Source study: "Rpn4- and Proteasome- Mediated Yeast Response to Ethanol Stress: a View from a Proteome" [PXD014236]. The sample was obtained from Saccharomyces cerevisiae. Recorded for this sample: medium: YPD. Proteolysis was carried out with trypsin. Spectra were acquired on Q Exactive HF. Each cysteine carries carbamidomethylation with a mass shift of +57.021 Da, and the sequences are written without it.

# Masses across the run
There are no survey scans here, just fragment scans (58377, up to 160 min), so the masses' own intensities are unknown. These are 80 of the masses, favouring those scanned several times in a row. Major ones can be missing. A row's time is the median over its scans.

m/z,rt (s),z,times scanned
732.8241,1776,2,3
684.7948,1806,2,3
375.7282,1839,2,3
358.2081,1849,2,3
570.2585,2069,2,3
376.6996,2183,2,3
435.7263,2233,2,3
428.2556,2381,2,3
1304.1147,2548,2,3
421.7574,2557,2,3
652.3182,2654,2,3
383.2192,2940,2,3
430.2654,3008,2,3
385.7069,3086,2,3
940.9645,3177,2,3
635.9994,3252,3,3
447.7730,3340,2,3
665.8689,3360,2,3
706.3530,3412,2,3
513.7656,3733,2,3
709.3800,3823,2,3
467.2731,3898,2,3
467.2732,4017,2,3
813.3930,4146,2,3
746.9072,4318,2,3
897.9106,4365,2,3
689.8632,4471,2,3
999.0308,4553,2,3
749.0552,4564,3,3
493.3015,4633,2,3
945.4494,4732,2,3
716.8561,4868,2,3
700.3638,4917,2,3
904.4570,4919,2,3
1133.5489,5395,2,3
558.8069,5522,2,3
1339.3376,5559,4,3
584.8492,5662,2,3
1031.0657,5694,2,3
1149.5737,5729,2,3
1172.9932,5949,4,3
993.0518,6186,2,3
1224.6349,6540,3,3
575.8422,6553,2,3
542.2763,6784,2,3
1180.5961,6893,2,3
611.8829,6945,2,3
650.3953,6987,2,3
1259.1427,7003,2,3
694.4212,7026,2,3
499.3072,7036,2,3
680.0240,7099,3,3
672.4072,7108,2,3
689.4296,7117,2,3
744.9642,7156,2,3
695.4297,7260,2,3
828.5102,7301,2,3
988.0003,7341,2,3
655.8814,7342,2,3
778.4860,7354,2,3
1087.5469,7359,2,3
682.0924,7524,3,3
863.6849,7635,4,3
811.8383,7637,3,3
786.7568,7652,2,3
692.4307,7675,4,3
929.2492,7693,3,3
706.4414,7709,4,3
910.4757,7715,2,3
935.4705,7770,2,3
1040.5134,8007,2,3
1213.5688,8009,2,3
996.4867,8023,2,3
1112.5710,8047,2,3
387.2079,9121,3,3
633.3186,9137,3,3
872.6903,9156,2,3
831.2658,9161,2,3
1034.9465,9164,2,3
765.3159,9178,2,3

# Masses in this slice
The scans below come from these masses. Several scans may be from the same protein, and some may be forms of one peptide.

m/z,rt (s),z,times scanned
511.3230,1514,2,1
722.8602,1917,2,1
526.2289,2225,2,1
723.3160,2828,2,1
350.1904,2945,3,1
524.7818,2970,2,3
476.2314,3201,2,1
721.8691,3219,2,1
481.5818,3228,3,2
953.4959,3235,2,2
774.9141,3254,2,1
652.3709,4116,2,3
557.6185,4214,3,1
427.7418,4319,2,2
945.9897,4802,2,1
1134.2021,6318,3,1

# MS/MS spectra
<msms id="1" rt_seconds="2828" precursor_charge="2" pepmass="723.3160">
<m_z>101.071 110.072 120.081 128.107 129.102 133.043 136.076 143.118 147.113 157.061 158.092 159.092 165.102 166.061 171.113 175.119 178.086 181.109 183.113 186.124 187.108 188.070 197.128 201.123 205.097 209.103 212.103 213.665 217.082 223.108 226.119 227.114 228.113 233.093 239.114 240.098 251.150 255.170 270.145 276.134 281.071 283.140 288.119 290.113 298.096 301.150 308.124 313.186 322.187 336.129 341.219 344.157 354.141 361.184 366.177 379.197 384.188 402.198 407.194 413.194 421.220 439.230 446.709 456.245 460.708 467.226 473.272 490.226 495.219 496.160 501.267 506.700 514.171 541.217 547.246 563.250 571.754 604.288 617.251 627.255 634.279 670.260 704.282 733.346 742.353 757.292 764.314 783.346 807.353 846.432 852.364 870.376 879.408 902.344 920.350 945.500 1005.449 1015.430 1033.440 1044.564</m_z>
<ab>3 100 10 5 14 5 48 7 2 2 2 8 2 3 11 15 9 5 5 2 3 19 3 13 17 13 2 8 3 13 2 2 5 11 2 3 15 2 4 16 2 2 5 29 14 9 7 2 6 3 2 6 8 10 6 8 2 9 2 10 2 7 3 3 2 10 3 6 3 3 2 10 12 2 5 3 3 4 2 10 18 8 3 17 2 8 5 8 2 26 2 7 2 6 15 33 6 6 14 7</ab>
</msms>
Interpreted peaks:
* 110.072 = H immonium
* 133.043 = C(cam) immonium
* 136.076 = Y immonium
* 159.092 = W immonium
* 205.097 = y1
* 223.108 = a2
* 233.093 = b2-H2O
* 276.134 = y2
* 290.113 = b3-H2O
* 308.124 = b3
* 322.187 = LHA internal
* 336.129 = HTD-H2O internal
* 354.141 = HTD internal
* 366.177 = DLH internal
* 379.197 = a4
* 407.194 = b4
* 413.194 = y3
* 467.226 = HTDL internal
* 514.171 = CHTD internal
* 704.282 = b6
* 742.353 = y6
* 879.408 = y7
* 902.344 = b8-H2O
* 920.350 = b8
* 1005.449 = a9
* 1015.430 = b9-H2O
* 1033.440 = b9
Best candidate: YSGVCHTDLHAW [99%]
Source protein: Alcohol dehydrogenase 1 (ADH1, P00330) (or a close relative)

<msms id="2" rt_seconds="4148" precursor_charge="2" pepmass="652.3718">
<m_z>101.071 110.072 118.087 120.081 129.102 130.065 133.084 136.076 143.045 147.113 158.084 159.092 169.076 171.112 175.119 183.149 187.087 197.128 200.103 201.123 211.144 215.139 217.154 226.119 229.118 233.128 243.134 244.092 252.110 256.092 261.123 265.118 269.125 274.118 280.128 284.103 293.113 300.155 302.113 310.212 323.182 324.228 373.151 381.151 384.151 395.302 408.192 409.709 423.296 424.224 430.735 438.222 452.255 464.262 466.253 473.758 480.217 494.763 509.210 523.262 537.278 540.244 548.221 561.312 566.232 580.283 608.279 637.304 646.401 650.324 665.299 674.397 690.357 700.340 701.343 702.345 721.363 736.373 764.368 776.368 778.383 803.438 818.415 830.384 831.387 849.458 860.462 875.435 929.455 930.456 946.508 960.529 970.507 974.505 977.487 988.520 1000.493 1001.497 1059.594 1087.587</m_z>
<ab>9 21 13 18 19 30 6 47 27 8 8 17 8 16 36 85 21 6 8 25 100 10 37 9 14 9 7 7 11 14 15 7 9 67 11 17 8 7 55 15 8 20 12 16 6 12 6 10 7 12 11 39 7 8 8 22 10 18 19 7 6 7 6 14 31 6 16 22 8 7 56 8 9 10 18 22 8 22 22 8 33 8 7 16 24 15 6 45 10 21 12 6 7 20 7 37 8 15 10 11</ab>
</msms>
Interpreted peaks:
* 110.072 = H immonium
* 118.087 = y1
* 183.149 = a2
* 211.144 = b2
* 217.154 = y2
* 252.110 = GGH internal
* 310.212 = PLV internal
* 324.228 = b3
* 381.151 = GGHE internal
* 395.302 = a4
* 423.296 = b4
* 430.735 = b9++
* 466.253 = b10++
* 494.763 = b11++
* 561.312 = PLVGGH internal
* 646.401 = a7
* 674.397 = b7
* 803.438 = b8
* 860.462 = b9
* 960.529 = a11
* 970.507 = b11-H2O
* 988.520 = b11
* 1059.594 = a12
* 1087.587 = b12
Best candidate: LPLVGGHEGAGVVV [99%]
Source protein: Alcohol dehydrogenase 1 (ADH1, P00330) (or a close relative)

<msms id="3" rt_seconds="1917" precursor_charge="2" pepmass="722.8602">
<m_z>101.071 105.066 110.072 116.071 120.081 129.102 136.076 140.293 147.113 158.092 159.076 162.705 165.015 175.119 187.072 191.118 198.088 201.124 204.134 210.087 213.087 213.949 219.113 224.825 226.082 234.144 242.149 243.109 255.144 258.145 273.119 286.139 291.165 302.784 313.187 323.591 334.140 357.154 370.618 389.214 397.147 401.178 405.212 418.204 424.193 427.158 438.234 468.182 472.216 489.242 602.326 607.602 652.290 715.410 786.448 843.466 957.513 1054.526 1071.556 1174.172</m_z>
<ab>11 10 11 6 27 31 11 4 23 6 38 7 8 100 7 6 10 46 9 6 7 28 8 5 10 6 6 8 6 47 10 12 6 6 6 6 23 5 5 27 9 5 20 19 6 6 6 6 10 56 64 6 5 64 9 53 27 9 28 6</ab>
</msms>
Interpreted peaks:
* 101.071 = Q immonium
* 158.092 = y1-NH3
* 159.076 = b2
* 175.119 = y1
* 242.149 = GAI internal
* 243.109 = QN internal
* 273.119 = y2-NH3
* 313.187 = IAQ internal
* 357.154 = QNN internal
* 401.178 = y3-NH3
* 418.204 = y3
* 472.216 = y4-NH3
* 489.242 = y4
* 602.326 = y5
* 715.410 = y6
* 786.448 = y7
* 843.466 = y8
* 957.513 = y9
* 1054.526 = y10-NH3
* 1071.556 = y10
Best candidate: SASQNNGAIIAQDR [99%]
Source protein: Endoplasmic reticulum transmembrane protein 3 (YET3, Q07451)

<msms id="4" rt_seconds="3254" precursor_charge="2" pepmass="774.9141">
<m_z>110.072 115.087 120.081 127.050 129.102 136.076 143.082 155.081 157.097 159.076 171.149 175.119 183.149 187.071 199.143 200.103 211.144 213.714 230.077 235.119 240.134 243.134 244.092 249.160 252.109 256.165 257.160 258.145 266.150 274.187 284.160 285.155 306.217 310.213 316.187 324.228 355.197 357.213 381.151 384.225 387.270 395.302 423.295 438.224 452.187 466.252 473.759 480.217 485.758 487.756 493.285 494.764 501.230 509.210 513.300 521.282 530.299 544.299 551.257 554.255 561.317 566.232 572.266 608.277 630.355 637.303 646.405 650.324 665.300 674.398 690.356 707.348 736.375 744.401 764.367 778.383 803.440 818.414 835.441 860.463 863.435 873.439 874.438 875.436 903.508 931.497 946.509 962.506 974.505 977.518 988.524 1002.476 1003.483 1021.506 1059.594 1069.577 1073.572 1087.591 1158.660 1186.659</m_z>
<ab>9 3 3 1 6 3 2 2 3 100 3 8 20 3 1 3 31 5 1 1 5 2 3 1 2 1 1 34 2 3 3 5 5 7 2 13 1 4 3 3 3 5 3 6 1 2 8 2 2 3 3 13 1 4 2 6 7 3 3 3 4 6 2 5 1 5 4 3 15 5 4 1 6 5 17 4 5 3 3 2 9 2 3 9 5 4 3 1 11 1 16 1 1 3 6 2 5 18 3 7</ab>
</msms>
Against scan 2, the neutral mass is about 245.08 Da heavier. The peaks in common include that scan's b4, b7, b8, b9, b10++, b11, b11++ and b12.
Interpreted peaks:
* 110.072 = H immonium
* 183.149 = a2
* 211.144 = b2
* 252.109 = GGH internal
* 256.165 = GVV internal
* 285.155 = GAGV internal
* 306.217 = b3-H2O
* 310.213 = PLV internal
* 324.228 = b3
* 381.151 = GGHE internal
* 395.302 = a4
* 423.295 = b4
* 466.252 = b10++
* 485.758 = b11-H2O++
* 494.764 = b11++
* 544.299 = b12++
* 561.317 = PLVGGH internal
* 646.405 = a7
* 674.398 = b7
* 803.440 = b8
* 860.463 = b9
* 875.436 = y10
* 903.508 = a10
* 931.497 = b10
* 988.524 = b11
* 1059.594 = a12
* 1069.577 = b12-H2O
* 1087.591 = b12
* 1158.660 = a13
* 1186.659 = b13
Best candidate: LPLVGGHEGAGVVVGMG [99%]
Source protein: Alcohol dehydrogenase 1 (ADH1, P00330) (or a close relative)

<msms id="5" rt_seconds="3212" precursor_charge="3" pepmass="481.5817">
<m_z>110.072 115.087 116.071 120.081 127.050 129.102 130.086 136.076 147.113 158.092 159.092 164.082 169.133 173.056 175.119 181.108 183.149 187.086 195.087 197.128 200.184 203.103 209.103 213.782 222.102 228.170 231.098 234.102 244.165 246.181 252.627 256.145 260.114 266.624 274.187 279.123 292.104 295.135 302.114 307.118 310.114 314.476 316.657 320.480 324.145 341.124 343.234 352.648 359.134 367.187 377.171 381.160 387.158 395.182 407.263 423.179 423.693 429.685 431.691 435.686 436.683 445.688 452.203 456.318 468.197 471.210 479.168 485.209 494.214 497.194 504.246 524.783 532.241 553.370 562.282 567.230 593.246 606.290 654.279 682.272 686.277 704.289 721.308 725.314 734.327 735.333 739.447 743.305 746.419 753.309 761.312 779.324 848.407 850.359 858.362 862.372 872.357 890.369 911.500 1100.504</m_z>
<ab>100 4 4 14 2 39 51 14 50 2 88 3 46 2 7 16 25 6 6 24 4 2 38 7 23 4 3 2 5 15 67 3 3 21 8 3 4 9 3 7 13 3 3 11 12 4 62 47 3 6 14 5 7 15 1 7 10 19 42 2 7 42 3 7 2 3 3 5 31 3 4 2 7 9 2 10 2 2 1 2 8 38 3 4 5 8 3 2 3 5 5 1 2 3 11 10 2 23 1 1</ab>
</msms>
Interpreted peaks:
* 110.072 = H immonium
* 129.102 = y1-H2O
* 130.086 = y1-NH3
* 147.113 = y1
* 159.092 = W immonium
* 169.133 = PV-CO internal
* 173.056 = GD internal
* 181.108 = a2
* 195.087 = HG internal
* 197.128 = PV internal
* 209.103 = b2
* 228.170 = y2-H2O
* 246.181 = y2
* 266.624 = b4++
* 295.135 = b5++
* 302.114 = DW internal
* 310.114 = HGD internal
* 324.145 = WH internal
* 343.234 = y3
* 352.648 = b6++
* 359.134 = GDW internal
* 367.187 = a3
* 377.171 = b3-H2O
* 395.182 = b3
* 407.263 = PLPV internal
* 436.683 = b7-H2O++
* 445.688 = b7++
* 452.203 = AWHG internal
* 456.318 = y4
* 485.209 = b8-H2O++
* 494.214 = b8++
* 504.246 = a4
* 524.783 = y9++
* 532.241 = b4
* 553.370 = y5
* 686.277 = b6-H2O
* 704.289 = b6
* 739.447 = y6
* 862.372 = a7
* 872.357 = b7-H2O
* 890.369 = b7
* 911.500 = y8
* 1100.504 = b9
Best candidate: HAWHGDWPLPVK [99%]
Source protein: Alcohol dehydrogenase 1 (ADH1, P00330) (or a close relative)

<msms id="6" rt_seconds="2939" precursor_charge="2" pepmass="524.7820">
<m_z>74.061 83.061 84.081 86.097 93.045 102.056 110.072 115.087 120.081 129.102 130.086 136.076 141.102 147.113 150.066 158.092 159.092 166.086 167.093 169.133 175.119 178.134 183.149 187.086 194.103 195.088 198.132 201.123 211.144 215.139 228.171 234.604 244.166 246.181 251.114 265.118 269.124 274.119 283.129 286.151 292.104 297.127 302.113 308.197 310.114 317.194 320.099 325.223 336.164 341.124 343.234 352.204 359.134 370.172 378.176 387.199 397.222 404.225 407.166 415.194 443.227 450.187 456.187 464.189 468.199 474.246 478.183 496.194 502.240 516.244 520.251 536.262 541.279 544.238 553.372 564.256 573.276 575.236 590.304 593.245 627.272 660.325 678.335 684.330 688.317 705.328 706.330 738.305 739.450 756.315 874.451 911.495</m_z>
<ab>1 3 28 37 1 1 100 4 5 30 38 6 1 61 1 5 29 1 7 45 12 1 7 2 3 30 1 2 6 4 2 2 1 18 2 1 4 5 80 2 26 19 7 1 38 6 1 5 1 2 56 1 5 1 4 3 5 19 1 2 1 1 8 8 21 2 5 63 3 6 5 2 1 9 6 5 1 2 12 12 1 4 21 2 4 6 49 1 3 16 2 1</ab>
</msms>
Compared with scan 5, this peptide measures about 394.17 Da lighter. Recurring here: scan 5's y1, y2, y3, y5, y6 and y8. Moved by the same mass, divided by the ion's charge: scan 5's b6 to 310.114 (b3 here), b7 to 496.194 (b4 here), b8++ to 297.127 (b5++ here), b9 to 706.330 (b6 here).
Interpreted peaks:
* 84.081 = K-NH3 immonium
* 86.097 = L/I immonium
* 110.072 = H immonium
* 129.102 = y1-H2O
* 130.086 = y1-NH3
* 147.113 = y1
* 159.092 = W immonium
* 167.093 = a2
* 183.149 = PL-CO internal
* 195.088 = b2
* 211.144 = PL internal
* 228.171 = y2-H2O
* 246.181 = y2
* 274.119 = DW-CO internal
* 292.104 = b3-H2O
* 297.127 = b5++
* 302.113 = DW internal
* 308.197 = PLP internal
* 310.114 = b3
* 325.223 = y3-H2O
* 343.234 = y3
* 359.134 = GDW internal
* 397.222 = WPL internal
* 456.187 = GDWP internal
* 468.199 = a4
* 478.183 = b4-H2O
* 496.194 = b4
* 553.372 = y5
* 575.236 = b5-H2O
* 593.245 = b5
* 678.335 = a6
* 688.317 = b6-H2O
* 706.330 = b6
* 739.450 = y6
* 911.495 = y8
Best candidate: HGDWPLPVK [99%]
Source protein: Alcohol dehydrogenase 1 (ADH1, P00330) (or a close relative)

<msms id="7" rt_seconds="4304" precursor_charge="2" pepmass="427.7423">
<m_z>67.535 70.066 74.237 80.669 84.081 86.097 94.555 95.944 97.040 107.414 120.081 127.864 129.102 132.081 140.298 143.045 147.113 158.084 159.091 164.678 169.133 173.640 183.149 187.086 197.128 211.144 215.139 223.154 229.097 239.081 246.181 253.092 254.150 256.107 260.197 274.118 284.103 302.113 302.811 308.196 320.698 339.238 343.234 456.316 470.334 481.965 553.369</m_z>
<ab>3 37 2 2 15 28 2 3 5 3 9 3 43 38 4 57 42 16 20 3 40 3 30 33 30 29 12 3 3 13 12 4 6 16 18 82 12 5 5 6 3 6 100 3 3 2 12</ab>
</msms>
Against scan 6, this peptide measures about 194.08 Da lighter. Shared peaks include scan 6's y1, y2, y3 and y5. Shifted by that mass: scan 6's b4 to 302.113 (b2 here).
Interpreted peaks:
* 70.066 = P immonium
* 84.081 = K-NH3 immonium
* 86.097 = L/I immonium
* 129.102 = y1-H2O
* 147.113 = y1
* 159.091 = W immonium
* 169.133 = PV-CO internal
* 183.149 = PL-CO internal
* 197.128 = PV internal
* 211.144 = PL internal
* 246.181 = y2
* 274.118 = a2
* 284.103 = b2-H2O
* 302.113 = b2
* 308.196 = PLP internal
* 343.234 = y3
* 456.316 = y4
* 553.369 = y5
Best candidate: DWPLPVK [98%]
Source protein: Alcohol dehydrogenase 1 (ADH1, P00330) (or a close relative)

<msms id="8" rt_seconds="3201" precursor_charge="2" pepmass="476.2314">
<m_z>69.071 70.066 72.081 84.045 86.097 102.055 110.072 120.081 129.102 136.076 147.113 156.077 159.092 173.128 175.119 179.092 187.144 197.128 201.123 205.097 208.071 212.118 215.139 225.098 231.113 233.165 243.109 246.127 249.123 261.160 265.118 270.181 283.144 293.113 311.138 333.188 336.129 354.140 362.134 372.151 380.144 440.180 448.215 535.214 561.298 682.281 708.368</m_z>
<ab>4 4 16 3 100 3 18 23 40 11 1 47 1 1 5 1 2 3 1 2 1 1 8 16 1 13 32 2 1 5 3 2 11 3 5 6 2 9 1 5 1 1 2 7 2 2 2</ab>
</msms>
Interpreted peaks:
* 72.081 = V immonium
* 84.045 = E-H2O immonium
* 86.097 = L/I immonium
* 102.055 = E immonium
* 110.072 = H immonium
* 120.081 = F immonium
* 129.102 = a2
* 136.076 = Y immonium
* 156.077 = y1
* 225.098 = y2-H2O
* 233.165 = IF-CO internal
* 243.109 = y2
* 261.160 = IF internal
* 265.118 = YE-CO internal
* 270.181 = b3
* 283.144 = FY-CO internal
* 293.113 = YE internal
* 311.138 = FY internal
* 354.140 = y3-H2O
* 362.134 = YES-H2O internal
* 372.151 = y3
* 380.144 = YES internal
* 440.180 = FYE internal
* 535.214 = y4
* 682.281 = y5
Best candidate: GVIFYESH [98%]
Source protein: Alcohol dehydrogenase 1 (ADH1, P00330)

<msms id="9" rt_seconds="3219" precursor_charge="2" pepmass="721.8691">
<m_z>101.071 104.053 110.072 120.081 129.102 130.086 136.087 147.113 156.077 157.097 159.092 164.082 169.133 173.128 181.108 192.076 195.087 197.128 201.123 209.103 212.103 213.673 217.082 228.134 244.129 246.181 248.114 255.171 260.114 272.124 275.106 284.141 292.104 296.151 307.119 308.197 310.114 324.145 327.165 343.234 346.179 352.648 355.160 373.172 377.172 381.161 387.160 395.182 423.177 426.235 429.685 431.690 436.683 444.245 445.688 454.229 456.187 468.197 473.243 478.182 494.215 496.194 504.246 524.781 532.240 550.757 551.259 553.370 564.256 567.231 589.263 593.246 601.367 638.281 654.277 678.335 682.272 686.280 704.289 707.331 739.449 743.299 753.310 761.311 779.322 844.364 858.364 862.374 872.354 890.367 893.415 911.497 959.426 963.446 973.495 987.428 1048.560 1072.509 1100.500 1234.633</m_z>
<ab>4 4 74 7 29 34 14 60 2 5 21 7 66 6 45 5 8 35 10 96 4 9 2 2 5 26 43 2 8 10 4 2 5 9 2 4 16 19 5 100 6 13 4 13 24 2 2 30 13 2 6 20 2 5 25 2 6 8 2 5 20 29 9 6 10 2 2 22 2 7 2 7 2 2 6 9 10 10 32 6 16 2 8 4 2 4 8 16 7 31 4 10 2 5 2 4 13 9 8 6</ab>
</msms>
The same neutral mass as scan 5, in a different charge state and at about the same time. Shared peaks include scan 5's b9, y1, y2, y3, y5, y6, y8 and y9++.
Interpreted peaks:
* 110.072 = H immonium
* 129.102 = y1-H2O
* 130.086 = y1-NH3
* 147.113 = y1
* 159.092 = W immonium
* 169.133 = PV-CO internal
* 181.108 = a2
* 195.087 = HG internal
* 197.128 = PV internal
* 209.103 = b2
* 246.181 = y2
* 284.141 = WP internal
* 296.151 = WH-CO internal
* 308.197 = PLP internal
* 310.114 = HGD internal
* 324.145 = WH internal
* 343.234 = y3
* 352.648 = b6++
* 377.172 = b3-H2O
* 395.182 = b3
* 436.683 = b7-H2O++
* 445.688 = b7++
* 456.187 = GDWP internal
* 494.215 = b8++
* 496.194 = WHGD internal
* 504.246 = a4
* 524.781 = y9++
* 532.240 = b4
* 550.757 = b9++
* 551.259 = b9++ M+1
* 553.370 = y5
* 589.263 = b5
* 686.280 = b6-H2O
* 704.289 = b6
* 739.449 = y6
* 862.374 = a7
* 872.354 = b7-H2O
* 890.367 = b7
* 911.497 = y8
* 959.426 = a8
* 987.428 = b8
* 1048.560 = y9
* 1072.509 = a9
* 1100.500 = b9
* 1234.633 = y10
Best candidate: HAWHGDWPLPVK [99%]
Source protein: Alcohol dehydrogenase 1 (ADH1, P00330) (or a close relative)

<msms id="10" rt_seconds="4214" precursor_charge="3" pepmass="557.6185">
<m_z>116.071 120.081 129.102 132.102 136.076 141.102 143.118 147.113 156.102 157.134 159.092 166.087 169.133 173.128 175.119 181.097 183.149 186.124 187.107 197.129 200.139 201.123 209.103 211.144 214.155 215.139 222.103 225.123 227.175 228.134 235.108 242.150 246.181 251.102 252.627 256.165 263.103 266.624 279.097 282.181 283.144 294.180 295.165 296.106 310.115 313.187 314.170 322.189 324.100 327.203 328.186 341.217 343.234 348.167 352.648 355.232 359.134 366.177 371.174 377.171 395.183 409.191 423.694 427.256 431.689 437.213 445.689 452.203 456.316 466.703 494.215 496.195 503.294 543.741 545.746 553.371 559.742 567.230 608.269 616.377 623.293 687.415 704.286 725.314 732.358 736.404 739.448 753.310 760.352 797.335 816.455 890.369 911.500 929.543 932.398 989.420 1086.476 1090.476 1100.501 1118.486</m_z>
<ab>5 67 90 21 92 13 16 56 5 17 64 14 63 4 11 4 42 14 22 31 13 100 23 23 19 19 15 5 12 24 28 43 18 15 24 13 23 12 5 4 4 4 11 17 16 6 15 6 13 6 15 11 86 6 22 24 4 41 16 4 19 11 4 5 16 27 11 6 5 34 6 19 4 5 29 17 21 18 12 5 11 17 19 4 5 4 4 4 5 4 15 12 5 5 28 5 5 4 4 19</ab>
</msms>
Relative to scan 9, the neutral mass is about 228.11 Da heavier. Shared peaks include scan 9's y1, y2, y3, y5, y6 and y8. Moved by the same mass, divided by the ion's charge: scan 9's b2 to 437.213 (b4 here), b3 to 623.293 (b5 here), b4 to 760.352 (b6 here), b6 to 932.398 (b8 here), b6++ to 466.703 (b8++ here).
Interpreted peaks:
* 129.102 = y1-H2O
* 147.113 = y1
* 159.092 = W immonium
* 201.123 = a2
* 246.181 = y2
* 310.115 = HGD internal
* 322.189 = LHA internal
* 343.234 = y3
* 348.167 = b3-H2O
* 359.134 = GDW internal
* 366.177 = b3
* 395.183 = HAW internal
* 409.191 = b7++
* 437.213 = b4
* 452.203 = AWHG internal
* 456.316 = y4
* 466.703 = b8++
* 496.195 = WHGD internal
* 553.371 = y5
* 559.742 = b9++
* 608.269 = b10++
* 623.293 = b5
* 732.358 = a6
* 739.448 = y6
* 760.352 = b6
* 911.500 = y8
* 932.398 = b8
* 1118.486 = b9
Best candidate: DLHAWHGDWPLPVK [99%]
Source protein: Alcohol dehydrogenase 1 (ADH1, P00330) (or a close relative)

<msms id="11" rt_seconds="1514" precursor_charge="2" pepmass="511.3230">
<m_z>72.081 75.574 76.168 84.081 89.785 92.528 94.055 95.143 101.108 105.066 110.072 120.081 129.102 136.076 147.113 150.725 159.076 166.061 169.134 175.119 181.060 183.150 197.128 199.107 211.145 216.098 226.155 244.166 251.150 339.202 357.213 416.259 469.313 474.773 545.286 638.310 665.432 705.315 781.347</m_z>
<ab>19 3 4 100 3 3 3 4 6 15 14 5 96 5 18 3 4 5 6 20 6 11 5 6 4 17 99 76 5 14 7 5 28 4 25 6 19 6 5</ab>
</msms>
Interpreted peaks:
* 72.081 = V immonium
* 84.081 = K-NH3 immonium
* 101.108 = a1
* 129.102 = y1-H2O
* 147.113 = y1
* 226.155 = y2-H2O
* 244.166 = y2
* 339.202 = b3-H2O
* 357.213 = b3
* 469.313 = y4
* 665.432 = y6
Best candidate: KDIPVPKPK [98%]
Source protein: Alcohol dehydrogenase 1 (ADH1, P00330) (or a close relative)

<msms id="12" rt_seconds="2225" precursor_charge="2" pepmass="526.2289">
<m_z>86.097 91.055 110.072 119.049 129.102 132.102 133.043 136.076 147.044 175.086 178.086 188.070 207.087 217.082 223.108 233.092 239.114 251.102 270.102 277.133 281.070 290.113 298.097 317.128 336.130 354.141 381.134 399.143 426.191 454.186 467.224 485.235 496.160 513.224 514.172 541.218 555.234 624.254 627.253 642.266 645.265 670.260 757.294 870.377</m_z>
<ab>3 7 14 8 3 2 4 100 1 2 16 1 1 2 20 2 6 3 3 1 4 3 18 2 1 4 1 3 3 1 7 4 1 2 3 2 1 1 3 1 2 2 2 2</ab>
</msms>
Interpreted peaks:
* 86.097 = L/I immonium
* 110.072 = H immonium
* 132.102 = y1
* 133.043 = C(cam) immonium
* 136.076 = Y immonium
* 217.082 = TD internal
* 223.108 = a2
* 233.092 = b2-H2O
* 239.114 = HT internal
* 251.102 = b2
* 270.102 = CH-CO internal
* 290.113 = b3-H2O
* 298.097 = CH internal
* 317.128 = GVC internal
* 336.130 = HTD-H2O internal
* 354.141 = HTD internal
* 381.134 = CHT-H2O internal
* 399.143 = CHT internal
* 454.186 = GVCH internal
* 467.224 = y4-H2O
* 485.235 = y4
* 514.172 = CHTD internal
* 627.253 = y5-H2O
* 645.265 = y5
* 870.377 = y8-H2O
Best candidate: YSGVCHTDL [80%]
Source protein: Alcohol dehydrogenase 1 (ADH1, P00330) (or a close relative), if the peptide is right

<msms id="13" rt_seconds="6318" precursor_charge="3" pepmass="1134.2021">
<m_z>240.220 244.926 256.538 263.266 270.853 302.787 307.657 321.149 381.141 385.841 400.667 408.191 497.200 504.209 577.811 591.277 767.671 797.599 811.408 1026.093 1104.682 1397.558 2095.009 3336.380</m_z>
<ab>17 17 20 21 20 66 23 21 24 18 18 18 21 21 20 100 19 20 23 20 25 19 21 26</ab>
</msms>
Interpreted peaks: none
Best candidate: unidentified

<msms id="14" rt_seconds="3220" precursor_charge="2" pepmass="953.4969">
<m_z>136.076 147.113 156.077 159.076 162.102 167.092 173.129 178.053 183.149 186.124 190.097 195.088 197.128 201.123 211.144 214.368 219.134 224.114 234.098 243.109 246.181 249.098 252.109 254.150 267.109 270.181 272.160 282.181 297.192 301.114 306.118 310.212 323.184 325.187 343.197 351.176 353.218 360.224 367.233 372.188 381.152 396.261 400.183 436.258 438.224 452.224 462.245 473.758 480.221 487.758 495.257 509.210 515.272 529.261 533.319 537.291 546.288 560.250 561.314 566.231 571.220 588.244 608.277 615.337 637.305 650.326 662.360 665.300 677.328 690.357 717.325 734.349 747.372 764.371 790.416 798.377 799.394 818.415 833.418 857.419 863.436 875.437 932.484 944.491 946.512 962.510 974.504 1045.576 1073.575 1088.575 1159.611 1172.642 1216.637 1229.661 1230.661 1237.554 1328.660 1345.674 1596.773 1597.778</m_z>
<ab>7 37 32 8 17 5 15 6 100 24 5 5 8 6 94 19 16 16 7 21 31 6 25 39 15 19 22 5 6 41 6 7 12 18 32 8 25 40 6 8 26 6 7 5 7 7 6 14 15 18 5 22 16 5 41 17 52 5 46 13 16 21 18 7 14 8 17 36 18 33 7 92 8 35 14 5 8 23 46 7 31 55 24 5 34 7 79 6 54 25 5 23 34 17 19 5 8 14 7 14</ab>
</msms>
Interpreted peaks:
* 147.113 = y1
* 167.092 = GH-CO internal
* 183.149 = a2
* 195.088 = GH internal
* 211.144 = b2
* 246.181 = y2
* 249.098 = HE-H2O internal
* 252.109 = GGH internal
* 267.109 = HE internal
* 270.181 = LVG internal
* 301.114 = GEN internal
* 310.212 = b3
* 343.197 = y3-NH3
* 351.176 = VGGH internal
* 360.224 = y3
* 367.233 = b4
* 381.152 = GGHE internal
* 400.183 = GENV internal
* 438.224 = b10++
* 487.758 = b11++
* 529.261 = y5-NH3
* 533.319 = a6
* 537.291 = b12++
* 546.288 = y5
* 561.314 = b6
* 615.337 = b14++
* 662.360 = a7
* 677.328 = y6
* 690.357 = b7
* 717.325 = y7-NH3
* 734.349 = y7
* 747.372 = b8
* 790.416 = a9
* 818.415 = b9
* 833.418 = y8
* 857.419 = b10-H2O
* 875.437 = b10
* 932.484 = y9
* 944.491 = precursor-H2O++
* 946.512 = a11
* 974.504 = b11
* 1045.576 = a12
* 1073.575 = b12
* 1088.575 = y11
* 1159.611 = y12
* 1172.642 = b13
* 1216.637 = y13
* 1229.661 = b14
* 1230.661 = b14 M+1
* 1328.660 = y14-NH3
* 1345.674 = y14
* 1596.773 = y17
Best candidate: PLVGGHEGAGVVVGMGENVK [99%]
Source protein: Alcohol dehydrogenase 1 (ADH1, P00330) (or a close relative)

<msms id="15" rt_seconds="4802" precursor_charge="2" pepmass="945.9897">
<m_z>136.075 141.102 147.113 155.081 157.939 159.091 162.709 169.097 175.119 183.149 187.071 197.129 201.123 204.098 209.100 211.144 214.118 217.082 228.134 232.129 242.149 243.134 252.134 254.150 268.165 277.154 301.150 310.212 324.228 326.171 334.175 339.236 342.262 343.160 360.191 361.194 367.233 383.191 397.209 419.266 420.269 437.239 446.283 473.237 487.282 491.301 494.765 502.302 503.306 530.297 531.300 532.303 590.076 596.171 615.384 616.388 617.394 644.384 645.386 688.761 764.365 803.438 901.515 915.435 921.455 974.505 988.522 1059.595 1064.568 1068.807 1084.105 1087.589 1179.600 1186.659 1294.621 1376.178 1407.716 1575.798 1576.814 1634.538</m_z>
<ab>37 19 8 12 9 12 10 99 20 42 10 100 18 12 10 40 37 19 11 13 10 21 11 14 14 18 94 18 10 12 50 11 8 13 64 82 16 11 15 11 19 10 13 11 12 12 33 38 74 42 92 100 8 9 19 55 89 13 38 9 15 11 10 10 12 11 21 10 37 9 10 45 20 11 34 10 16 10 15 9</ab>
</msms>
Relative to scan 4, this peptide measures about 342.15 Da heavier. The peaks in common include scan 4's b2, b3, b8, b11, b11++, b12 and b13.
Interpreted peaks:
* 183.149 = a2
* 211.144 = b2
* 214.118 = y2-H2O
* 232.129 = y2
* 324.228 = b3
* 343.160 = y3-H2O
* 494.765 = b11++
* 803.438 = b8
* 988.522 = b11
* 1059.595 = a12
* 1087.589 = b12
* 1186.659 = b13
Best candidate: LPLVGGHEGAGVVVGMGENV [90%]
Source protein: Alcohol dehydrogenase 1 (ADH1, P00330) (or a close relative)

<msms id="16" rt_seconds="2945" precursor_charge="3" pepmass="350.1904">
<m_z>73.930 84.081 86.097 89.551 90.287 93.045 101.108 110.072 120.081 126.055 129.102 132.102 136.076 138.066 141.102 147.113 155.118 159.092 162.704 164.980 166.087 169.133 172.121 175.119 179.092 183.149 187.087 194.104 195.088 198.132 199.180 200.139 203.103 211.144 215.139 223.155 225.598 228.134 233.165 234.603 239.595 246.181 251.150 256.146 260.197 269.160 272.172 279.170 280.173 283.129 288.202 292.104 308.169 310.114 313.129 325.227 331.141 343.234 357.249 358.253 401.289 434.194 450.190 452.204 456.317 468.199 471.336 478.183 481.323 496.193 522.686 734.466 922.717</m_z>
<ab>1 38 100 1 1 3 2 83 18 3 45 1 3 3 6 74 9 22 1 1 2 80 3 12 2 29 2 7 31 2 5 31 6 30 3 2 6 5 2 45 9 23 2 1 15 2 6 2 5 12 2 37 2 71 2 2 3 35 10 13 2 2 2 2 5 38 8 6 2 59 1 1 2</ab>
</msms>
The same neutral mass as scan 6, in a different charge state and at about the same time. Shared peaks include scan 6's b2, b3, b4, y1, y2 and y3.
Interpreted peaks:
* 84.081 = K-NH3 immonium
* 86.097 = L/I immonium
* 101.108 = K immonium
* 110.072 = H immonium
* 129.102 = y1-H2O
* 147.113 = y1
* 159.092 = W immonium
* 172.121 = y3++
* 183.149 = PL-CO internal
* 195.088 = b2
* 211.144 = PL internal
* 239.595 = b4-H2O++
* 246.181 = y2
* 292.104 = b3-H2O
* 310.114 = b3
* 343.234 = y3
* 456.317 = y4
* 468.199 = a4
* 478.183 = b4-H2O
* 496.193 = b4
Best candidate: HGDWPLPVK [99%]
Source protein: Alcohol dehydrogenase 1 (ADH1, P00330) (or a close relative)

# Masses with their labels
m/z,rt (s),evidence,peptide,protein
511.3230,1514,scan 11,KDIPVPKPK,ADH1 (or a close relative)
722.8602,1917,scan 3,SASQNNGAIIAQDR,YET3
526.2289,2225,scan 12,YSGVCHTDL (uncertain),"ADH1 (or a close relative), if the peptide is right"
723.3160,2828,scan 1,YSGVCHTDLHAW,ADH1 (or a close relative)
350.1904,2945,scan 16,HGDWPLPVK,ADH1 (or a close relative)
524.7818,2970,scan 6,HGDWPLPVK,ADH1 (or a close relative)
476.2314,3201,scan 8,GVIFYESH,ADH1
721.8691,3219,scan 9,HAWHGDWPLPVK,ADH1 (or a close relative)
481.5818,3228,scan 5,HAWHGDWPLPVK,ADH1 (or a close relative)
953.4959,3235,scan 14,PLVGGHEGAGVVVGMGENVK,ADH1 (or a close relative)
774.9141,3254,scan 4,LPLVGGHEGAGVVVGMG,ADH1 (or a close relative)
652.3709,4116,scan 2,LPLVGGHEGAGVVV,ADH1 (or a close relative)
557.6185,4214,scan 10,DLHAWHGDWPLPVK,ADH1 (or a close relative)
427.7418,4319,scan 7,DWPLPVK,ADH1 (or a close relative)
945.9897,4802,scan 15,LPLVGGHEGAGVVVGMGENV,ADH1 (or a close relative)
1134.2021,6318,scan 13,unknown,-

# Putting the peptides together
- Scans 1, 2, 4, 5, 6, 7, 8, 9, 10, 11, 14, 15 and 16: 11 peptides of Alcohol dehydrogenase 1 (ADH1, P00330). These scans cover residues 9-16, 22-30 and 40-81 of its 348 residues. 10 of the peptides could also come from a close relative. Scan 12 may belong here too.